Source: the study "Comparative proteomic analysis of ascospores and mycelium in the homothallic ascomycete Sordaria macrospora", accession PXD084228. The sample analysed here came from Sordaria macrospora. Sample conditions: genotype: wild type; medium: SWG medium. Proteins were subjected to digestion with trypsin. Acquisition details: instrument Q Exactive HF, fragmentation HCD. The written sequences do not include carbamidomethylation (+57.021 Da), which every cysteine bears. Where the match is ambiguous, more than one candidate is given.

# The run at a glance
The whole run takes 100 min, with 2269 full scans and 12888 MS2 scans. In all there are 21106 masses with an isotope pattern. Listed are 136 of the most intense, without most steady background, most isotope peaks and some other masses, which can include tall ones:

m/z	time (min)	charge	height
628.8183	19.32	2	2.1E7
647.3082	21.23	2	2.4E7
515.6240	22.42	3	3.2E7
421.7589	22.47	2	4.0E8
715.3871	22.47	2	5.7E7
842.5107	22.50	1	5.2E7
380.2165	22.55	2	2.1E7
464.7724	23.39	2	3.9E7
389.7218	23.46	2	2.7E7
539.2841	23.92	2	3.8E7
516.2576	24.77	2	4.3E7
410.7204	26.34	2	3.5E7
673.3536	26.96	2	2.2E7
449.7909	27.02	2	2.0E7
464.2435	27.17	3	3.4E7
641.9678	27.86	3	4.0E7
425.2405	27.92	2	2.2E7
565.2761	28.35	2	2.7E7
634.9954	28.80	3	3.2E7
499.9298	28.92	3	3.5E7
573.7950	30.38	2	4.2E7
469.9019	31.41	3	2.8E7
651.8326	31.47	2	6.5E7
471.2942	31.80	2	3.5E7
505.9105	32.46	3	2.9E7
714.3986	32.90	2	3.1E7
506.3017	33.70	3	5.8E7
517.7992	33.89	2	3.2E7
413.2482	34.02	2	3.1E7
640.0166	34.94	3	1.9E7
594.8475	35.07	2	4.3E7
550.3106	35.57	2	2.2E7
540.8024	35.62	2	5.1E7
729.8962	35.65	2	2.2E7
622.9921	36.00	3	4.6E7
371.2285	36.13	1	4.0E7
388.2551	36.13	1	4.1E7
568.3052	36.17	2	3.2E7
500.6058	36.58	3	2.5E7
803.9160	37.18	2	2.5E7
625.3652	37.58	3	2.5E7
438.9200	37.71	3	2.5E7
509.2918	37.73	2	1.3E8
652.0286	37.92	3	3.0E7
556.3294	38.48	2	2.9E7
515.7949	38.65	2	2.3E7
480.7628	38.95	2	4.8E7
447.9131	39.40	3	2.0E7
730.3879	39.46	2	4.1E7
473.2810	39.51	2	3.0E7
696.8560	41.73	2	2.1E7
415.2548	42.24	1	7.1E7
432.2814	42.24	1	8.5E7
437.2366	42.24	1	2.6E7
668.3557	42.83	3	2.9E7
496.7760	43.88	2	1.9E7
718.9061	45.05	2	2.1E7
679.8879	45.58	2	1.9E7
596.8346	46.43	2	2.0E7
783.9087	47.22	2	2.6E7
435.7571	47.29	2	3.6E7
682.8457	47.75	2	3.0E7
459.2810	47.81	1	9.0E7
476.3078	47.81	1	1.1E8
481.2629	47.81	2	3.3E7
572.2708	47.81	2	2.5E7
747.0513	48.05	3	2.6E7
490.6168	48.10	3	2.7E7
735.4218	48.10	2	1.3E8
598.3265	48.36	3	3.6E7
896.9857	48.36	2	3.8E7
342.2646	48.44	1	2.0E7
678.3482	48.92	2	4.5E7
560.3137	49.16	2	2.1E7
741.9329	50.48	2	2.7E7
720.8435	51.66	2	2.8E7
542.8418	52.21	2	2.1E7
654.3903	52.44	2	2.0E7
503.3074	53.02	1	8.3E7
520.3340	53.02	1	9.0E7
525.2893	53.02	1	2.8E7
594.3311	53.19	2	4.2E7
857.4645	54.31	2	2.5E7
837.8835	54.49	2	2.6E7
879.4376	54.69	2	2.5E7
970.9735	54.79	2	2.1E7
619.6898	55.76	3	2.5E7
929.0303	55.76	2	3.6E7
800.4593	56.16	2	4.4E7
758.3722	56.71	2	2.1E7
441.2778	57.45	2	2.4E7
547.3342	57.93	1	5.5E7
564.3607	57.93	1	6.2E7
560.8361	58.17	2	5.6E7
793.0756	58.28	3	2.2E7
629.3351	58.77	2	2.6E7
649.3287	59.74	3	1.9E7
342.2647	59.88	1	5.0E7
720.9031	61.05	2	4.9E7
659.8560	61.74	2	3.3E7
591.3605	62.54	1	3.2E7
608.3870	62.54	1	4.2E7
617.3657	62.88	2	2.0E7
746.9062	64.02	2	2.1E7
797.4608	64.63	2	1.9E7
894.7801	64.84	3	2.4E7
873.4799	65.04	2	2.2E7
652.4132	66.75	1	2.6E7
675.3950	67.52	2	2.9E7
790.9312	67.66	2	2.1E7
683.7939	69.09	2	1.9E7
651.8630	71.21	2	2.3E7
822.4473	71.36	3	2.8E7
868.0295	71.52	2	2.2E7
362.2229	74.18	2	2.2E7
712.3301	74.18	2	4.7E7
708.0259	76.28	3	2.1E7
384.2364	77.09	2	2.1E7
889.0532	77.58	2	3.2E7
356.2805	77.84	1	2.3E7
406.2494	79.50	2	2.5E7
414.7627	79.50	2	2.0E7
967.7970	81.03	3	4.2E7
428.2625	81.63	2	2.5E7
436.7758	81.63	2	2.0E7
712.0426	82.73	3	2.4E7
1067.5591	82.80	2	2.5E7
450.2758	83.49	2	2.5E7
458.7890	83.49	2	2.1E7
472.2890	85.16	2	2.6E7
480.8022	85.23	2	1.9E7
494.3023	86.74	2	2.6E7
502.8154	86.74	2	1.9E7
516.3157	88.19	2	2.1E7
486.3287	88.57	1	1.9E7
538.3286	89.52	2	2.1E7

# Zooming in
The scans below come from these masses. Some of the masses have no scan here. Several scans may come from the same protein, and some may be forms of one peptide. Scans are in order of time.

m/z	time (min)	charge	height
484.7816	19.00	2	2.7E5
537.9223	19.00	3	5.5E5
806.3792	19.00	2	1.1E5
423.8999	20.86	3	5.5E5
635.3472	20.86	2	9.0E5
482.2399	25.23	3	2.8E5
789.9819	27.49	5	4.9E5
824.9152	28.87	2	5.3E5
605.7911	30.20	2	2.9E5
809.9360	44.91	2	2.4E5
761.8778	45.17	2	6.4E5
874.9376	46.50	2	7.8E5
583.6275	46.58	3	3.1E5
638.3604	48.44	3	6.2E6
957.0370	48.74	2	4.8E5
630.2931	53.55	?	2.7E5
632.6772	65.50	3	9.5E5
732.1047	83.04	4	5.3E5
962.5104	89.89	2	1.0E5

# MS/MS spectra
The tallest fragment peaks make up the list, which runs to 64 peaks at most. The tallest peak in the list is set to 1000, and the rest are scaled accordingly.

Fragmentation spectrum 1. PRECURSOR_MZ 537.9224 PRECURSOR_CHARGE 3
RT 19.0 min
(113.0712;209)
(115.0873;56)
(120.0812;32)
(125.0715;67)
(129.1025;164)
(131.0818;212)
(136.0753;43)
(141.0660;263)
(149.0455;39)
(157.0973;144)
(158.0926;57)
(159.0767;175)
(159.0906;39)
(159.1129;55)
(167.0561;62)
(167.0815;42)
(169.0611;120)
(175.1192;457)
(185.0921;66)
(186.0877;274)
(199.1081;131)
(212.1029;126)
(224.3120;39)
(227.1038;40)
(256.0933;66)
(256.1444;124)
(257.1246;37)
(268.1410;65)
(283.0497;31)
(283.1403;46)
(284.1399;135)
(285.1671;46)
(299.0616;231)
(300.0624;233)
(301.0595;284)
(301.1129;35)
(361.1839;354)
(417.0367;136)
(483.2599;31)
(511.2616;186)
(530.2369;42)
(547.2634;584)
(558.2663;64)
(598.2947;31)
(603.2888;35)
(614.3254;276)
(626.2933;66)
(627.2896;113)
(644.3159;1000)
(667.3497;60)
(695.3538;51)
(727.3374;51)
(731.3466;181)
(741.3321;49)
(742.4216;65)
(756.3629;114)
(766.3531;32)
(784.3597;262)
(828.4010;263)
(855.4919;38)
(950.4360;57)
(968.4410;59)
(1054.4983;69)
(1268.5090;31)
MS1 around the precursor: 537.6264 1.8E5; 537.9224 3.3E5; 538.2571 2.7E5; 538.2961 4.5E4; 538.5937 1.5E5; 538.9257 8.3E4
First choice: GTDQRPEPSPWGER, firm
Source protein: Actin-related protein 2/3 complex subunit (SMACR_04839, A0A8S8ZTJ1)
Peaks accounted for: y5 644.3159 | y4 547.2634 | y1 175.1192 | y3 361.1839 | y7 828.4010 | b2-H2O 141.0660 | b7 784.3597 | a2 131.0818 | internal QRPE 511.2616 | y6 731.3466 | b2 159.0767 | internal PS-CO 157.0973 | internal PW 284.1399 | internal PE-CO 199.1081 | internal PW-CO 256.1444 | a7 756.3629 | y5-NH3 627.2896 | y9 1054.4983 | b3-H2O 256.0933 | b11 2+ 626.2933 | internal PS 185.0921 | b5 558.2663 | b9 968.4410 | b9-H2O 950.4360 | y1-NH3 158.0926 | internal QR 285.1671 | y4-NH3 530.2369 | internal PS-H2O 167.0815 | internal PE 227.1038 | imm W 159.0906 | b7-H2O 766.3531

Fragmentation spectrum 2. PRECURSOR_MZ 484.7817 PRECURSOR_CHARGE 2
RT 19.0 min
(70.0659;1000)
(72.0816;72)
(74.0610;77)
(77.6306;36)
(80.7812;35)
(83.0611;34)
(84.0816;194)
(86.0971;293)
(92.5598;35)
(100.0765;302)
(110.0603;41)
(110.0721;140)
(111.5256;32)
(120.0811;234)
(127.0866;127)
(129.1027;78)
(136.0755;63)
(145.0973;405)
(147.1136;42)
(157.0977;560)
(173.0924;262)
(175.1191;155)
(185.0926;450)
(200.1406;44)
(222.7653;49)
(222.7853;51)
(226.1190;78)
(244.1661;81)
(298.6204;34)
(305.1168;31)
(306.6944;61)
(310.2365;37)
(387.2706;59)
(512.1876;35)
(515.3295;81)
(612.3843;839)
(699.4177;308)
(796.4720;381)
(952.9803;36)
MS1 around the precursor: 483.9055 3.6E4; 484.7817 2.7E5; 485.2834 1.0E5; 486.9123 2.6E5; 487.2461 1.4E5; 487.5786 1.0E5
First choice: ATPSPQLVR, firm
Source protein: alanine--glyoxylate transaminase (SMACR_02504, A0A8S8ZFM6)
Peaks accounted for: imm P 70.0659 | y5 612.3843 | internal PS-CO 157.0977 | internal PS 185.0926 | a2 145.0973 | y7 796.4720 | y6 699.4177 | imm L/I 86.0971 | b2 173.0924 | y1 175.1191 | y4 515.3295 | internal PQ 226.1190 | imm T 74.0610 | imm V 72.0816 | y5 2+ 306.6944 | y3 387.2706

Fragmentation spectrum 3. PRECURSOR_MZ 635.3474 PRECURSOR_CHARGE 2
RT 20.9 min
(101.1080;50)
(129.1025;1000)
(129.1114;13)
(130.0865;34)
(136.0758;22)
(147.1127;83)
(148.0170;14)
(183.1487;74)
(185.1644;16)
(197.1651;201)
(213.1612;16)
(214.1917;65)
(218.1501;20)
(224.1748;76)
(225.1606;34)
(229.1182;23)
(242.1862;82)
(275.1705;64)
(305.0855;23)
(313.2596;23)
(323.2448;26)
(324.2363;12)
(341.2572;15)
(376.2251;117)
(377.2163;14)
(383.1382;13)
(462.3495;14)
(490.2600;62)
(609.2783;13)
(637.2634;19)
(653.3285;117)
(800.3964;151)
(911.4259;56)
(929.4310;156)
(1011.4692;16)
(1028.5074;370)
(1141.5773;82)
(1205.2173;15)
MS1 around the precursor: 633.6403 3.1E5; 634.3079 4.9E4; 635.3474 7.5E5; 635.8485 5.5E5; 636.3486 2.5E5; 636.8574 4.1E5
First choice: KIVEFYNTGAK, firm
Source protein: RRM domain-containing protein (SMACR_00702, A0A8S8ZWS9)
Peaks accounted for: y1-H2O 129.1025 | y9 1028.5074 | y8 929.4310 | y7 800.3964 | y6 653.3285 | y4 376.2251 | y1 147.1127 | y10 1141.5773 | b2 242.1862 | b2-H2O 224.1748 | a2 214.1917 | y3 275.1705 | y5 490.2600 | y8-H2O 911.4259 | a1 101.1080 | y1-NH3 130.0865 | b2-NH3 225.1606 | b3-H2O 323.2448 | a3 313.2596 | internal VE 229.1182 | imm Y 136.0758 | y2 218.1501 | y9-NH3 1011.4692 | internal IV-CO 185.1644 | internal IV 213.1612 | b3 341.2572

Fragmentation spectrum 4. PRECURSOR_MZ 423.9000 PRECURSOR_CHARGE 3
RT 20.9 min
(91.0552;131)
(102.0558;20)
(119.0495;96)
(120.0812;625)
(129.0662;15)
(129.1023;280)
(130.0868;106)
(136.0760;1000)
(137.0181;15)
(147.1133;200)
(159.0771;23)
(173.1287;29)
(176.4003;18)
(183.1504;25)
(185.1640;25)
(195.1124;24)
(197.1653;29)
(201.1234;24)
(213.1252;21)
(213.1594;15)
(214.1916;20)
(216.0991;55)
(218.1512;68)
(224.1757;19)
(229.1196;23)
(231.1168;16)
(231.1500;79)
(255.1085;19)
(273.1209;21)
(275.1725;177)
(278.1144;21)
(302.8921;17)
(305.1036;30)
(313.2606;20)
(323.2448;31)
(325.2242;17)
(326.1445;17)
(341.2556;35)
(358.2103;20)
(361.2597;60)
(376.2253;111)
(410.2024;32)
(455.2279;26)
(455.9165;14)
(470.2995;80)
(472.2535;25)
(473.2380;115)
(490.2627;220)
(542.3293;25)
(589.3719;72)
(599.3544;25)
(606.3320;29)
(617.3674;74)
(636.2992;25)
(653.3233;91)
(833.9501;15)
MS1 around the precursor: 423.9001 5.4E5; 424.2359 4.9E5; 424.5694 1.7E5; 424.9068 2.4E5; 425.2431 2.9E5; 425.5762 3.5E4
Same neutral mass as scan 3, in a different charge state and at about the same time. Recurring here: scan 3's b3, y1, y2, y3, y5 and y6.
First choice: KIVEFYNTGAK, firm
Source protein: RRM domain-containing protein (SMACR_00702, A0A8S8ZWS9)
Peaks accounted for: imm Y 136.0760 | imm F 120.0812 | y1-H2O 129.1023 | y5 490.2627 | y1 147.1133 | y3 275.1725 | y5-NH3 473.2380 | y1-NH3 130.0868 | y6 653.3233 | b4 470.2995 | b5 617.3674 | a5 589.3719 | y2 218.1512 | internal NT 216.0991 | b3 341.2556 | b3-H2O 323.2448 | y5-H2O 472.2535 | y6-NH3 636.2992 | internal IV-CO 185.1640 | b5-H2O 599.3544 | y2-NH3 201.1234 | internal TG 159.0771 | internal VE 229.1196 | internal NTG 273.1209 | internal YN 278.1144 | a3 313.2606 | a2 214.1916 | imm E 102.0558 | y4-H2O 358.2103 | b2-H2O 224.1757 | internal NTG-H2O 255.1085 | internal GA 129.0662 | internal IV 213.1594

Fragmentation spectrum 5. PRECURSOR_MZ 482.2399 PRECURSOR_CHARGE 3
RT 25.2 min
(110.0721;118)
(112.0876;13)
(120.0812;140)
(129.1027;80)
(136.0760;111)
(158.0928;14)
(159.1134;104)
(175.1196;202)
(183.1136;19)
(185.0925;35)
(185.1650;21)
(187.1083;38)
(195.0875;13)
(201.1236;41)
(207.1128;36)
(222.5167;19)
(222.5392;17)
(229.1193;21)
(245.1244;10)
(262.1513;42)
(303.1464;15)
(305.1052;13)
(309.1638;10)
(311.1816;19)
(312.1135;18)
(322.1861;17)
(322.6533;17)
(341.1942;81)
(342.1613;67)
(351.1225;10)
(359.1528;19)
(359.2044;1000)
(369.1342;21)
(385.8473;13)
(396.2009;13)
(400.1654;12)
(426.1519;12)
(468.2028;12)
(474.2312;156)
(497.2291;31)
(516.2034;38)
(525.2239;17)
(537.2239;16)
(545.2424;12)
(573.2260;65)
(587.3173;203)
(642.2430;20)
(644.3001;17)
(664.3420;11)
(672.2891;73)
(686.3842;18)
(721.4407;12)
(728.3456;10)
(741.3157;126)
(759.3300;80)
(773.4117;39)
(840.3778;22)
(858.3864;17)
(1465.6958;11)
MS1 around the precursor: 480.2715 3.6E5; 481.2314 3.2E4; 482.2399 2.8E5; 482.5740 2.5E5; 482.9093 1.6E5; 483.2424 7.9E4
First choice: (+43.01)-FGHMGVSVLDPSR, fair
Source protein: alanine--glyoxylate transaminase (SMACR_02504, A0A8S8ZFM6), if the peptide is right
Peaks accounted for: y3 359.2044 | y5 587.3173 | y1 175.1196 | y4 474.2312 | imm F 120.0812 | b7-H2O 741.3157 | imm H 110.0721 | internal VS-CO 159.1134 | y3-H2O 341.1942 | b7 759.3300 | b6 672.2891 | b5 573.2260 | y2 262.1513 | internal LD-CO 201.1236 | y7 773.4117 | b4 516.2034 | internal VS 187.1083 | internal PS 185.0925 | b8-H2O 840.3778 | internal LD 229.1193 | y6 686.3842 | a6 644.3001 | b8 858.3864 | y1-NH3 158.0928 | imm R-NH3 112.0876 | internal GH 195.0875 | y2-NH3 245.1244

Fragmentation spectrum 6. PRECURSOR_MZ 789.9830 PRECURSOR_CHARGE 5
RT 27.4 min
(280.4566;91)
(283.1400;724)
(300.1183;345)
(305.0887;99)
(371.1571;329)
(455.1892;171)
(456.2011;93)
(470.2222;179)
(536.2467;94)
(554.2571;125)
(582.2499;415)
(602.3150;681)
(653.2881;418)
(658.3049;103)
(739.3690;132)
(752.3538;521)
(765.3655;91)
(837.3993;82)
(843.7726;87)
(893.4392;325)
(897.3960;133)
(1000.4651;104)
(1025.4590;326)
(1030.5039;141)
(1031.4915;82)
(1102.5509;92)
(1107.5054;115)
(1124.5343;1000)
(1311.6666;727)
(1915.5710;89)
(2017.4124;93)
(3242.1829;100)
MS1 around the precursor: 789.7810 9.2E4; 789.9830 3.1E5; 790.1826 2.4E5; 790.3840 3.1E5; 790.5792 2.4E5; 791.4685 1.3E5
First choice: AGQEGKPNDQVPGGAPSDAVATESNQQPIAHGAYPGTAEK picked at isotope +1, tentative; alternatively AGQEGKPNDQVPGGAPSDAVATESN(+0.98)QQPIAHGAYPGTAEK, speculative
Source protein: RRM domain-containing protein (SMACR_00702, A0A8S8ZWS9), if the peptide is right
Peaks accounted for (first sequence): b11 1124.5343 | y13 1311.6666 | internal PGGA 283.1400 | y6 602.3150 | b16 2+ 752.3538 | internal PSD 300.1183 | internal APSD 371.1571 | b10 1025.4590 | y9 893.4392 | internal PSDAV 470.2222 | internal PNDQ 455.1892 | y10 1030.5039 | b9 897.3960 | b6-NH3 554.2571 | b11-NH3 1107.5054 | y7 765.3655

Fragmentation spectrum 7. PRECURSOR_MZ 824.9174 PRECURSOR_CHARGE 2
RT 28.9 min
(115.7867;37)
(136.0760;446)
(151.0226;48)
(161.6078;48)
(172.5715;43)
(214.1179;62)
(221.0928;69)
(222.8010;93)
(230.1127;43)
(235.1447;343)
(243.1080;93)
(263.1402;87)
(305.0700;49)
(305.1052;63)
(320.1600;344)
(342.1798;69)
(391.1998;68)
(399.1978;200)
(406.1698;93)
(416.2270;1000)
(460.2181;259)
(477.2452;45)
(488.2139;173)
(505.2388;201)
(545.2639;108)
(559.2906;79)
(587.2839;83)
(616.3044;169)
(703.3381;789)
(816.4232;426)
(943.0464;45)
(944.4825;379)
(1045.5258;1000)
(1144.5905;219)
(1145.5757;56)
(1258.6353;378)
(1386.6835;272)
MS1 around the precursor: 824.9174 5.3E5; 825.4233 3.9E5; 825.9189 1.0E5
First choice: VYGANVTQISAEPGSR, firm
Source protein: alanine--glyoxylate transaminase (SMACR_02504, A0A8S8ZFM6)
Peaks accounted for: y4 416.2270 | y10 1045.5258 | y7 703.3381 | imm Y 136.0760 | y8 816.4232 | y9 944.4825 | y12 1258.6353 | b3 320.1600 | a2 235.1447 | y14 1386.6835 | y11 1144.5905 | b5 505.2388 | y4-NH3 399.1978 | b5-NH3 488.2139 | y6 616.3044 | y5 545.2639 | internal GAN 243.1080 | internal YGAN 406.1698 | b2 263.1402 | b6-NH3 587.2839 | internal GANV 342.1798 | internal YG 221.0928 | b4 391.1998 | internal NV 214.1179 | a5 477.2452 | internal TQ 230.1127

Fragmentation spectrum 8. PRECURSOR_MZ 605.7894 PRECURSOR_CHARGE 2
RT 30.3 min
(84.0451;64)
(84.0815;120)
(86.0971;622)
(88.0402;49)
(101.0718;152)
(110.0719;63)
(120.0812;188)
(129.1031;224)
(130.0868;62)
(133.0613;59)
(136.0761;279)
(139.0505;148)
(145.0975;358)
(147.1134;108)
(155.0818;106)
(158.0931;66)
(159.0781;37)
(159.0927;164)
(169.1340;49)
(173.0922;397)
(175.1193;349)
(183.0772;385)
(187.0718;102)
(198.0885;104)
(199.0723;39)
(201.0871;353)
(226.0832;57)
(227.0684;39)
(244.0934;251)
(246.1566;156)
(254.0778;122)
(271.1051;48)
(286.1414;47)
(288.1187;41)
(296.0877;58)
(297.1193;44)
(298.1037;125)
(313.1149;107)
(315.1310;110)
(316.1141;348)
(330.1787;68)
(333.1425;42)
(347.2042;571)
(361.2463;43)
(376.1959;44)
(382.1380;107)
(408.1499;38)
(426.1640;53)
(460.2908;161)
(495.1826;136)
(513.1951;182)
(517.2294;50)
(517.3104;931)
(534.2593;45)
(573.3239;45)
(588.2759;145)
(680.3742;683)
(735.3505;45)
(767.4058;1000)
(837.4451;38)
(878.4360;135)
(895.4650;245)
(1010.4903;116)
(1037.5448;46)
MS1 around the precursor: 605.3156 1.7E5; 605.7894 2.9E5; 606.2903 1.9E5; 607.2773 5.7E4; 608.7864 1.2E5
First choice: (+27.99)-TADQSYGITAR, good
Source protein: RRM domain-containing protein (SMACR_00702, A0A8S8ZWS9)
Peaks accounted for: y7 767.4058 | y5 517.3104 | y6 680.3742 | imm L/I 86.0971 | y3 347.2042 | a2 173.0922 | b2-H2O 183.0772 | b2 201.0871 | y1 175.1193 | b3 316.1141 | imm Y 136.0761 | internal DQ 244.0934 | y8 895.4650 | b5-H2O 513.1951 | y4 460.2908 | y2 246.1566 | imm Q 101.0718 | y8-NH3 878.4360 | b3-H2O 298.1037 | y9 1010.4903 | internal ADQ 315.1310 | internal AD 187.0718 | y3-NH3 330.1787 | y1-NH3 158.0931 | imm Q-NH3 84.0451 | b4-H2O 426.1640 | imm D 88.0402 | a3 288.1187 | internal AD-CO 159.0781

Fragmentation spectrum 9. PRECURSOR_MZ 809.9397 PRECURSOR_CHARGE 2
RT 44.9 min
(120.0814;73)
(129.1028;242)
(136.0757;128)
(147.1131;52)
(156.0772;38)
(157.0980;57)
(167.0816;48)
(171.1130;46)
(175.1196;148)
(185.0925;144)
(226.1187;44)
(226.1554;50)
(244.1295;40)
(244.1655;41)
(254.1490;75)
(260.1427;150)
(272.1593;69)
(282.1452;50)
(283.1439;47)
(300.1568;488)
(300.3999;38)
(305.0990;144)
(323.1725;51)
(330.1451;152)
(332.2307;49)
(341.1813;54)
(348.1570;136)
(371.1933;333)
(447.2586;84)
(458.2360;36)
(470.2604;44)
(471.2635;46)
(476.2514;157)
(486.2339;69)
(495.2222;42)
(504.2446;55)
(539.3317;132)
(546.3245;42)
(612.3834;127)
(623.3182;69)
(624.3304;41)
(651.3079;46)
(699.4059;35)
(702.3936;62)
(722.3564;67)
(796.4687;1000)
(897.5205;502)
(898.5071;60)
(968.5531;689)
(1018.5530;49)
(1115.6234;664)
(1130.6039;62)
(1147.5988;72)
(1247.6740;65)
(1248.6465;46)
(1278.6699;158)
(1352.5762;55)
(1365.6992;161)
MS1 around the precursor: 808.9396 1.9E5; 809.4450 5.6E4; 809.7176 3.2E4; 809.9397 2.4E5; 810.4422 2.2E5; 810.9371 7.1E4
Compared with scan 2, this peptide measures about 650.32 Da heavier. Shared peaks include scan 2's y1, y5, y6 and y7.
First choice: K(+27.99)PSYFATPSPQLVR, tentative; alternatively (+27.99)-KPSYFATPSPQLVR, speculative
Source protein: alanine--glyoxylate transaminase (SMACR_02504, A0A8S8ZFM6)
Peaks accounted for (first sequence): y7 796.4687 | y9 968.5531 | y10 1115.6234 | y8 897.5205 | a1 129.1028 | y12 1365.6992 | y11 1278.6699 | a4 476.2514 | internal PSY-H2O 330.1451 | y1 175.1196 | internal PS 185.0925 | internal PSY 348.1570 | imm Y 136.0757 | y5 612.3834 | b2 254.1490 | imm F 120.0814 | b4-H2O 486.2339 | a5 623.3182 | b6 722.3564 | internal PS-CO 157.0980 | b4 504.2446 | b3 341.1813 | b3-H2O 323.1725 | a2 226.1554 | internal PSP 282.1452 | internal PS-H2O 167.0816 | b5 651.3079 | internal PQ 226.1187 | internal PSYF 495.2222 | y6 699.4059

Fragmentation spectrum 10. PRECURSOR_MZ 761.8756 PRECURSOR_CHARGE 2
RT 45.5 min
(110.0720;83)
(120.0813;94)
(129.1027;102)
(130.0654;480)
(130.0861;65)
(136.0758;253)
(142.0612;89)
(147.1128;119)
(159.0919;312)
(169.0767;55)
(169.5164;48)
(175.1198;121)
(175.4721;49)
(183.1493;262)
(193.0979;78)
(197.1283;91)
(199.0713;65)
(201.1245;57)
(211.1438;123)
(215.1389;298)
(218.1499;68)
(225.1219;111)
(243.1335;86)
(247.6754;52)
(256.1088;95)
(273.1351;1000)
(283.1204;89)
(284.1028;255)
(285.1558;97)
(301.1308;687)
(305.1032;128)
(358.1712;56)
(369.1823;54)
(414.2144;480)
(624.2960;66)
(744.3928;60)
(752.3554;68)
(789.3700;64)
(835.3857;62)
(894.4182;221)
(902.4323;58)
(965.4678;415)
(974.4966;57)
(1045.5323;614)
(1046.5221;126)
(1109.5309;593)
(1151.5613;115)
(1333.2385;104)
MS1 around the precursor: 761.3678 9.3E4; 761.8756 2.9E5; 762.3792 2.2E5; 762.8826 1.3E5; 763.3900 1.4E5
First choice: NWLPIM(+15.99)QNYEAK, firm
Source protein: alanine--glyoxylate transaminase (SMACR_02504, A0A8S8ZFM6)
Peaks accounted for: a2 273.1351 | b2 301.1308 | y9-CH4SO 1045.5323 | y9 1109.5309 | b3 414.2144 | imm W 159.0919 | internal LP-CO 183.1493 | b2-NH3 284.1028 | imm Y 136.0758 | internal LP 211.1438 | y1 147.1128 | y1-H2O 129.1027 | b2-H2O 283.1204 | y6 752.3554 | y2 218.1499 | y5 624.2960 | y1-NH3 130.0861 | y2-NH3 201.1245

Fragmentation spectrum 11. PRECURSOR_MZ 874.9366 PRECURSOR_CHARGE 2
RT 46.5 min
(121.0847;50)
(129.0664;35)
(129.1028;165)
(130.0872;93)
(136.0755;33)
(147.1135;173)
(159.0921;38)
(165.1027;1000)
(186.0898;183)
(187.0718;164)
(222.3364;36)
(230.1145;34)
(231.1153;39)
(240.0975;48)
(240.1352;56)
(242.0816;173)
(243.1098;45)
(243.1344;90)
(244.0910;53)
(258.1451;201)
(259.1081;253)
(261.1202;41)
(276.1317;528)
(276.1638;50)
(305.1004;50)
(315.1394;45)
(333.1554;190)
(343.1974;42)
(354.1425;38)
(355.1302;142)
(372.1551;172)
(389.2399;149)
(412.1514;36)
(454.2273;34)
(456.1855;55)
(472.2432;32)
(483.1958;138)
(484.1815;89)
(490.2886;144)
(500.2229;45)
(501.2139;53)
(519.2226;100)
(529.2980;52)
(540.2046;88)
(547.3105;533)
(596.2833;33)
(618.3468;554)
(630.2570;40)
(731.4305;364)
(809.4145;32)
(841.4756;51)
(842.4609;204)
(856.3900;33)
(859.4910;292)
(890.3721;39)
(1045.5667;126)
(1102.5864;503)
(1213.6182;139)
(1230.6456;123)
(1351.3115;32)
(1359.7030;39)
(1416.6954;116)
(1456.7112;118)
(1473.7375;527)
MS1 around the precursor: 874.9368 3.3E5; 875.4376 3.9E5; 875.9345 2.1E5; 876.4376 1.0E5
First choice: FQGGEQGWQLAGTLEK, firm
Source protein: Actin-related protein 2/3 complex subunit (SMACR_04839, A0A8S8ZTJ1)
Peaks accounted for: y6 618.3468 | y5 547.3105 | b2 276.1317 | b14 1473.7375 | y10 1102.5864 | y7 731.4305 | y8 859.4910 | b2-NH3 259.1081 | y8-NH3 842.4609 | y2-H2O 258.1451 | b3 333.1554 | y1 147.1135 | y1-H2O 129.1028 | internal GE 187.0718 | y3 389.2399 | y4 490.2886 | y11-NH3 1213.6182 | y9 1045.5667 | y11 1230.6456 | b14-NH3 1456.7112 | y13 1416.6954 | b5 519.2226 | y1-NH3 130.0872 | internal LE 243.1344 | b5-H2O 501.2139 | internal GGE 244.0910 | y5-H2O 529.2980 | y8-H2O 841.4756 | internal QGWQ 500.2229 | internal QGG 243.1098 | b3-H2O 315.1394 | internal LAGT 343.1974 | b6-NH3 630.2570 | y12 1359.7030 | b8 890.3721 | imm W 159.0921 | internal AG 129.0664 | internal AGT 230.1145

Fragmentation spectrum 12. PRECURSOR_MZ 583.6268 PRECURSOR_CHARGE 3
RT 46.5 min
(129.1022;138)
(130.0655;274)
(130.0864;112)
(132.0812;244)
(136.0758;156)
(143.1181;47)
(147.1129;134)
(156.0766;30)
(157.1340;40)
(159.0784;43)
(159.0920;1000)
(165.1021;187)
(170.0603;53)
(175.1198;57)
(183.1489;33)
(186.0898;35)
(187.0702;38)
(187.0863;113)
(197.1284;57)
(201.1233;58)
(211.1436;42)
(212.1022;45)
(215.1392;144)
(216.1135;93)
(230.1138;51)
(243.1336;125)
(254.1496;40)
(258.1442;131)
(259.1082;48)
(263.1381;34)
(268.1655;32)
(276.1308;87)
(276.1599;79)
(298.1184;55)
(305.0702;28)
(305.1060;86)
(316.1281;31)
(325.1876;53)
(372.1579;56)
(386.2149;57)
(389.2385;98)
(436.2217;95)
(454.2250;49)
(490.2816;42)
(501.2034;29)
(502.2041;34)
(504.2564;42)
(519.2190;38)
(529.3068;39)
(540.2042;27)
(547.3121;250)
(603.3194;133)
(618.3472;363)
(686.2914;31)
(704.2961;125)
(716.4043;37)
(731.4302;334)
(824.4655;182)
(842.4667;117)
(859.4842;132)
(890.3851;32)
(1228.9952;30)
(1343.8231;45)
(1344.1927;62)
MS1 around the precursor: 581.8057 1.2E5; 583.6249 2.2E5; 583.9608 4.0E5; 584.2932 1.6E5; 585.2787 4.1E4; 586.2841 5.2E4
Same neutral mass as scan 11, in a different charge state and at about the same time. The peaks in common include scan 11's b8, y1, y3, y4, y5, y6, y7 and y8.
First choice: FQGGEQGWQLAGTLEK, firm
Source protein: Actin-related protein 2/3 complex subunit (SMACR_04839, A0A8S8ZTJ1)
Peaks accounted for: imm W 159.0920 | y6 618.3472 | y7 731.4302 | y2-NH3 2+ 130.0655 | y5 547.3121 | internal TL 215.1392 | y1-H2O 129.1022 | y1 147.1129 | y8 859.4842 | y2-H2O 258.1442 | b7 704.2961 | internal LE 243.1336 | y8-NH3 842.4667 | y1-NH3 130.0864 | y3 389.2385 | b2 276.1308 | y2 276.1599 | internal TL-H2O 197.1284 | internal AGT 230.1138 | b2-NH3 259.1082 | internal AGT-H2O 212.1022 | y4 490.2816 | y5-H2O 529.3068 | internal GE 187.0702 | b5 519.2190 | b8 890.3851 | b7-H2O 686.2914 | b3-NH3 316.1281 | b5-H2O 501.2034

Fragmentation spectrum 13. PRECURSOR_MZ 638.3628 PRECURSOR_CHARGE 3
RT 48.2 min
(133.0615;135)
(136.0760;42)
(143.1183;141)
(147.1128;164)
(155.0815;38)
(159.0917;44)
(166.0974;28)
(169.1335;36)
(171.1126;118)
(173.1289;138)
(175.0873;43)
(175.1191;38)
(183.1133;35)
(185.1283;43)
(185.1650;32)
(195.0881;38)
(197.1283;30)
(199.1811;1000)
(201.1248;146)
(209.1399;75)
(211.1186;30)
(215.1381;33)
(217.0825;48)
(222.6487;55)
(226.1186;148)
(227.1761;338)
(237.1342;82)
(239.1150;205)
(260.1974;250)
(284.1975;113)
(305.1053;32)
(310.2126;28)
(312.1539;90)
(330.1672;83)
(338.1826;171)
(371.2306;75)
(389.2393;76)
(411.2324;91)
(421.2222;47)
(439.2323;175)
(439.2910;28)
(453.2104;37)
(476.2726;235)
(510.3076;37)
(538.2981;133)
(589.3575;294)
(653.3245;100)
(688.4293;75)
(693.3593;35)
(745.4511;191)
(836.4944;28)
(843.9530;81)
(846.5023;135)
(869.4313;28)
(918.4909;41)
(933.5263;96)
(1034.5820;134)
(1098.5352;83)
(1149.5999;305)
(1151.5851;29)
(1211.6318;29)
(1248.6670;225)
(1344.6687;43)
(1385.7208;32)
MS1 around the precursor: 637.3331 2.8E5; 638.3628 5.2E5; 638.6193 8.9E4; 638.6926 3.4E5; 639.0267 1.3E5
First choice: LLTVTHVDTSTGVLSELK, firm
Source protein: alanine--glyoxylate transaminase (SMACR_02504, A0A8S8ZFM6)
Peaks accounted for: a2 199.1811 | b2 227.1761 | y11 1149.5999 | y5 589.3575 | y2 260.1974 | y4 476.2726 | y12 1248.6670 | internal TH 239.1150 | y7 745.4511 | internal TVTH 439.2323 | internal VTH 338.1826 | y1 147.1128 | internal TV 201.1248 | internal TV-CO 173.1289 | y8 846.5023 | y10 1034.5820 | y9 933.5263 | internal LSE-H2O 312.1539 | internal LSE 330.1672 | internal HV 237.1342 | y16 2+ 843.9530 | y3 389.2393 | y3-H2O 371.2306 | y6 688.4293 | internal HV-CO 209.1399 | internal DT 217.0825 | internal THVD 453.2104 | y13 2+ 693.3593 | internal TV-H2O 183.1133 | internal LT 215.1381 | y13 1385.7208 | internal LT-H2O 197.1283 | internal TH-CO 211.1186 | b3-H2O 310.2126

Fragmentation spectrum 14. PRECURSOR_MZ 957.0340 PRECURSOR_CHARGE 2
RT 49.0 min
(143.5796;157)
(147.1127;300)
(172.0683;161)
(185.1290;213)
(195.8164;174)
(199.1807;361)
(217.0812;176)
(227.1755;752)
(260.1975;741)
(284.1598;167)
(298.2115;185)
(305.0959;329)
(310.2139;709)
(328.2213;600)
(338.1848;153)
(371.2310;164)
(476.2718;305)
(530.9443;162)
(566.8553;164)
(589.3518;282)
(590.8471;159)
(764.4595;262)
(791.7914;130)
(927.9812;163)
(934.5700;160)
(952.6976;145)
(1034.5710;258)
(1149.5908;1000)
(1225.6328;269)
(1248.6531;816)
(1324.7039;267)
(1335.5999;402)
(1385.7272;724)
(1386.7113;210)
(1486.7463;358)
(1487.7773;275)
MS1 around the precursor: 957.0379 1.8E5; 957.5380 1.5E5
The same neutral mass as scan 13, at another charge. Shared peaks include that scan's y1, y2, y4, y5, y10, y11, y12 and y13.
First choice: LLTVTHVDTSTGVLSELK, firm
Source protein: alanine--glyoxylate transaminase (SMACR_02504, A0A8S8ZFM6)
Peaks accounted for: y11 1149.5908 | y12 1248.6531 | b2 227.1755 | y2 260.1975 | y13 1385.7272 | b3-H2O 310.2139 | b3 328.2213 | a2 199.1807 | y14 1486.7463 | y4 476.2718 | y1 147.1127 | y5 589.3518 | b12 1225.6328 | b13 1324.7039 | b7 764.4595 | y10 1034.5710 | internal DT 217.0812 | y3-H2O 371.2310

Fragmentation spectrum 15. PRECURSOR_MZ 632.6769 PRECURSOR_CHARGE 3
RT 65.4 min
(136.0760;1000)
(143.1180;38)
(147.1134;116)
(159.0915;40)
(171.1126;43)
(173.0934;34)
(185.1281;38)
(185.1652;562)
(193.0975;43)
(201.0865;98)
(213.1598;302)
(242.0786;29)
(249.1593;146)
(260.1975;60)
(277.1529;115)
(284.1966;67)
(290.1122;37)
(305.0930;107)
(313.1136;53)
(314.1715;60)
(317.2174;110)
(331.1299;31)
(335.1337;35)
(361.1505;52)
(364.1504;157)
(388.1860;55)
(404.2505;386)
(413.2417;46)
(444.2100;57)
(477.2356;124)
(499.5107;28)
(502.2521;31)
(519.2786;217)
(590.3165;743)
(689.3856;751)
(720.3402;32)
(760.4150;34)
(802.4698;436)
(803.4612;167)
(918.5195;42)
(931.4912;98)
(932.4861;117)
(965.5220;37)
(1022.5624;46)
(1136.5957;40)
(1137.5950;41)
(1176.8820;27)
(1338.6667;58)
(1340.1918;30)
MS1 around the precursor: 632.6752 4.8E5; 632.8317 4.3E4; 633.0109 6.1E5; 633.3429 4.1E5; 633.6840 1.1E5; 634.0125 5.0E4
First choice: VLAEYLANGYLVADSGLK, firm
Source protein: RRM domain-containing protein (SMACR_00702, A0A8S8ZWS9)
Peaks accounted for: imm Y 136.0760 | b6 689.3856 | y6 590.3165 | a2 185.1652 | y8 802.4698 | y4 404.2505 | b2 213.1598 | y5 519.2786 | internal AEY 364.1504 | internal YL-CO 249.1593 | internal LAEY 477.2356 | y1 147.1134 | internal YL 277.1529 | y3 317.2174 | internal AE 201.0865 | b9 931.4912 | b3 284.1966 | y2 260.1975 | internal LAE 314.1715 | b4 413.2417 | y10 1022.5624 | internal VA 171.1126 | y11 M+1 1137.5950 | y11 1136.5957 | internal LA 185.1281 | internal VA-CO 143.1180 | y9 965.5220 | internal NGY 335.1337 | b7 760.4150 | internal AE-CO 173.0934 | y5-NH3 502.2521

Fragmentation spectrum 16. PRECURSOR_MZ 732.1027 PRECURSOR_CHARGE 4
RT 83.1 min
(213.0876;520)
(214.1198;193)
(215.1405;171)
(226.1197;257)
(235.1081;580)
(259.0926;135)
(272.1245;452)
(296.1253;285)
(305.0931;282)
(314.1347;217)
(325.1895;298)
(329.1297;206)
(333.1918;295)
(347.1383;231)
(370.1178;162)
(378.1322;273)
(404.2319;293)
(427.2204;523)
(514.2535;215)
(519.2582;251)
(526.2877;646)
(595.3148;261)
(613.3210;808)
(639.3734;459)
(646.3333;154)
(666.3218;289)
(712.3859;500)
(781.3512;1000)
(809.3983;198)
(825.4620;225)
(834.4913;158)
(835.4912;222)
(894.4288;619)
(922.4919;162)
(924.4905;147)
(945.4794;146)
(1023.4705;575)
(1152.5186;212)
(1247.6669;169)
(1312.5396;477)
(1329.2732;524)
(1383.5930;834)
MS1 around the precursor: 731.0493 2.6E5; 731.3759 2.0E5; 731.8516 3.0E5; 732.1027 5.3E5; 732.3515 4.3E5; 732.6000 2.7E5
First choice: VSPDTLVIVDGVCSVACEEIDFDAWK picked at isotope +1, firm
Source protein: alanine--glyoxylate transaminase (SMACR_02504, A0A8S8ZFM6)
Peaks accounted for: y6 781.3512 | y11 1383.5930 | b6 613.3210 | internal PDTLV 526.2877 | y7 894.4288 | y8 1023.4705 | internal PDTL 427.2204 | internal PD 213.0876 | b7 712.3859 | y10 1312.5396 | internal PDTLVI 639.3734 | internal VDG 272.1245 | y2 333.1918 | y3 404.2319 | y5 666.3218 | internal PDT-H2O 296.1253 | b6-H2O 595.3148 | y4 519.2582 | internal VCS 347.1383 | b8 825.4620 | internal PDT 314.1347 | y9 1152.5186 | internal VCS-H2O 329.1297 | internal TL 215.1405 | internal EE 259.0926

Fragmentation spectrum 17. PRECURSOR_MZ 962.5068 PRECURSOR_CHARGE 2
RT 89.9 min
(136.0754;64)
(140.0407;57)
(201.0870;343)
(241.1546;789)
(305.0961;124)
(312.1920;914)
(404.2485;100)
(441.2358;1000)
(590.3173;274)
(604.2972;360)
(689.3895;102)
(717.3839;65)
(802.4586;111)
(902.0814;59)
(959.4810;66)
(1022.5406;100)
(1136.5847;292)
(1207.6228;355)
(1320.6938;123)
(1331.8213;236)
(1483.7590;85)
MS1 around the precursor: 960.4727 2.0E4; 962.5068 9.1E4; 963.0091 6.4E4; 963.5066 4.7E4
Against scan 15, the neutral mass is about 27.99 Da heavier. Recurring here: that scan's y4, y6, y8, y10 and y11. Moved by the same mass: that scan's b2 to 241.1546, b3 to 312.1920, b4 to 441.2358, b6 to 717.3839, b9 to 959.4810.
First choice: (+27.99)-VLAEYLANGYLVADSGLK, good
Source protein: RRM domain-containing protein (SMACR_00702, A0A8S8ZWS9)
Peaks accounted for: b4 441.2358 | b3 312.1920 | b2 241.1546 | b5 604.2972 | y12 1207.6228 | internal AE 201.0870 | y11 1136.5847 | y6 590.3173 | y13 1320.6938 | y8 802.4586 | y7 689.3895 | y10 1022.5406 | y4 404.2485 | y14 1483.7590 | b9 959.4810 | b6 717.3839 | imm Y 136.0754

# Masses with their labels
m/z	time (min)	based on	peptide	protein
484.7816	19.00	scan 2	ATPSPQLVR	alanine--glyoxylate transaminase (A0A8S8ZFM6)
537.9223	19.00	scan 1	GTDQRPEPSPWGER	Actin-related protein 2/3 complex subunit (A0A8S8ZTJ1)
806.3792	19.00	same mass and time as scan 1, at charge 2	GTDQRPEPSPWGER	Actin-related protein 2/3 complex subunit (A0A8S8ZTJ1)
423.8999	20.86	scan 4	KIVEFYNTGAK	RRM domain-containing protein (A0A8S8ZWS9)
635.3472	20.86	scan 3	KIVEFYNTGAK	RRM domain-containing protein (A0A8S8ZWS9)
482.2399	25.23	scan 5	(+43.01)-FGHMGVSVLDPSR (uncertain)	alanine--glyoxylate transaminase (A0A8S8ZFM6), if the peptide is right
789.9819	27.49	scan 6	AGQEGKPNDQVPGGAPSDAVATESNQQPIAHGAYPGTAEK picked at isotope +1 (only a guess)	RRM domain-containing protein (A0A8S8ZWS9), if the peptide is right
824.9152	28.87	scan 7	VYGANVTQISAEPGSR	alanine--glyoxylate transaminase (A0A8S8ZFM6)
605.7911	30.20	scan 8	(+27.99)-TADQSYGITAR	RRM domain-containing protein (A0A8S8ZWS9)
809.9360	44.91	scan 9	K(+27.99)PSYFATPSPQLVR (site uncertain)	alanine--glyoxylate transaminase (A0A8S8ZFM6)
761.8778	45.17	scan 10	NWLPIM(+15.99)QNYEAK	alanine--glyoxylate transaminase (A0A8S8ZFM6)
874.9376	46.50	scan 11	FQGGEQGWQLAGTLEK	Actin-related protein 2/3 complex subunit (A0A8S8ZTJ1)
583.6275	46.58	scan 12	FQGGEQGWQLAGTLEK	Actin-related protein 2/3 complex subunit (A0A8S8ZTJ1)
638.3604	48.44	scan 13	LLTVTHVDTSTGVLSELK	alanine--glyoxylate transaminase (A0A8S8ZFM6)
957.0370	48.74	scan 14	LLTVTHVDTSTGVLSELK	alanine--glyoxylate transaminase (A0A8S8ZFM6)
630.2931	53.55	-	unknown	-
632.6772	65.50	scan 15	VLAEYLANGYLVADSGLK	RRM domain-containing protein (A0A8S8ZWS9)
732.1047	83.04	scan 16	VSPDTLVIVDGVCSVACEEIDFDAWK picked at isotope +1	alanine--glyoxylate transaminase (A0A8S8ZFM6)
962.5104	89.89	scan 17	(+27.99)-VLAEYLANGYLVADSGLK	RRM domain-containing protein (A0A8S8ZWS9)

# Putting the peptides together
- Scans 1, 11 and 12: 2 peptides of Actin-related protein 2/3 complex subunit (SMACR_04839, A0A8S8ZTJ1). These scans cover residues 177-190 and 277-292 of its 368 residues.
- Scans 2, 7, 9, 10, 13, 14 and 16: 6 peptides of alanine--glyoxylate transaminase (SMACR_02504, A0A8S8ZFM6). These scans cover residues 167-182, 199-216, 225-250 and 297-322 of its 447 residues. Scan 5 may belong here too.
- Scans 3, 4, 8, 15 and 17: 3 peptides of RRM domain-containing protein (SMACR_00702, A0A8S8ZWS9). These scans cover residues 107-124, 158-168 and 191-201 of its 282 residues. Scan 6 may belong here too.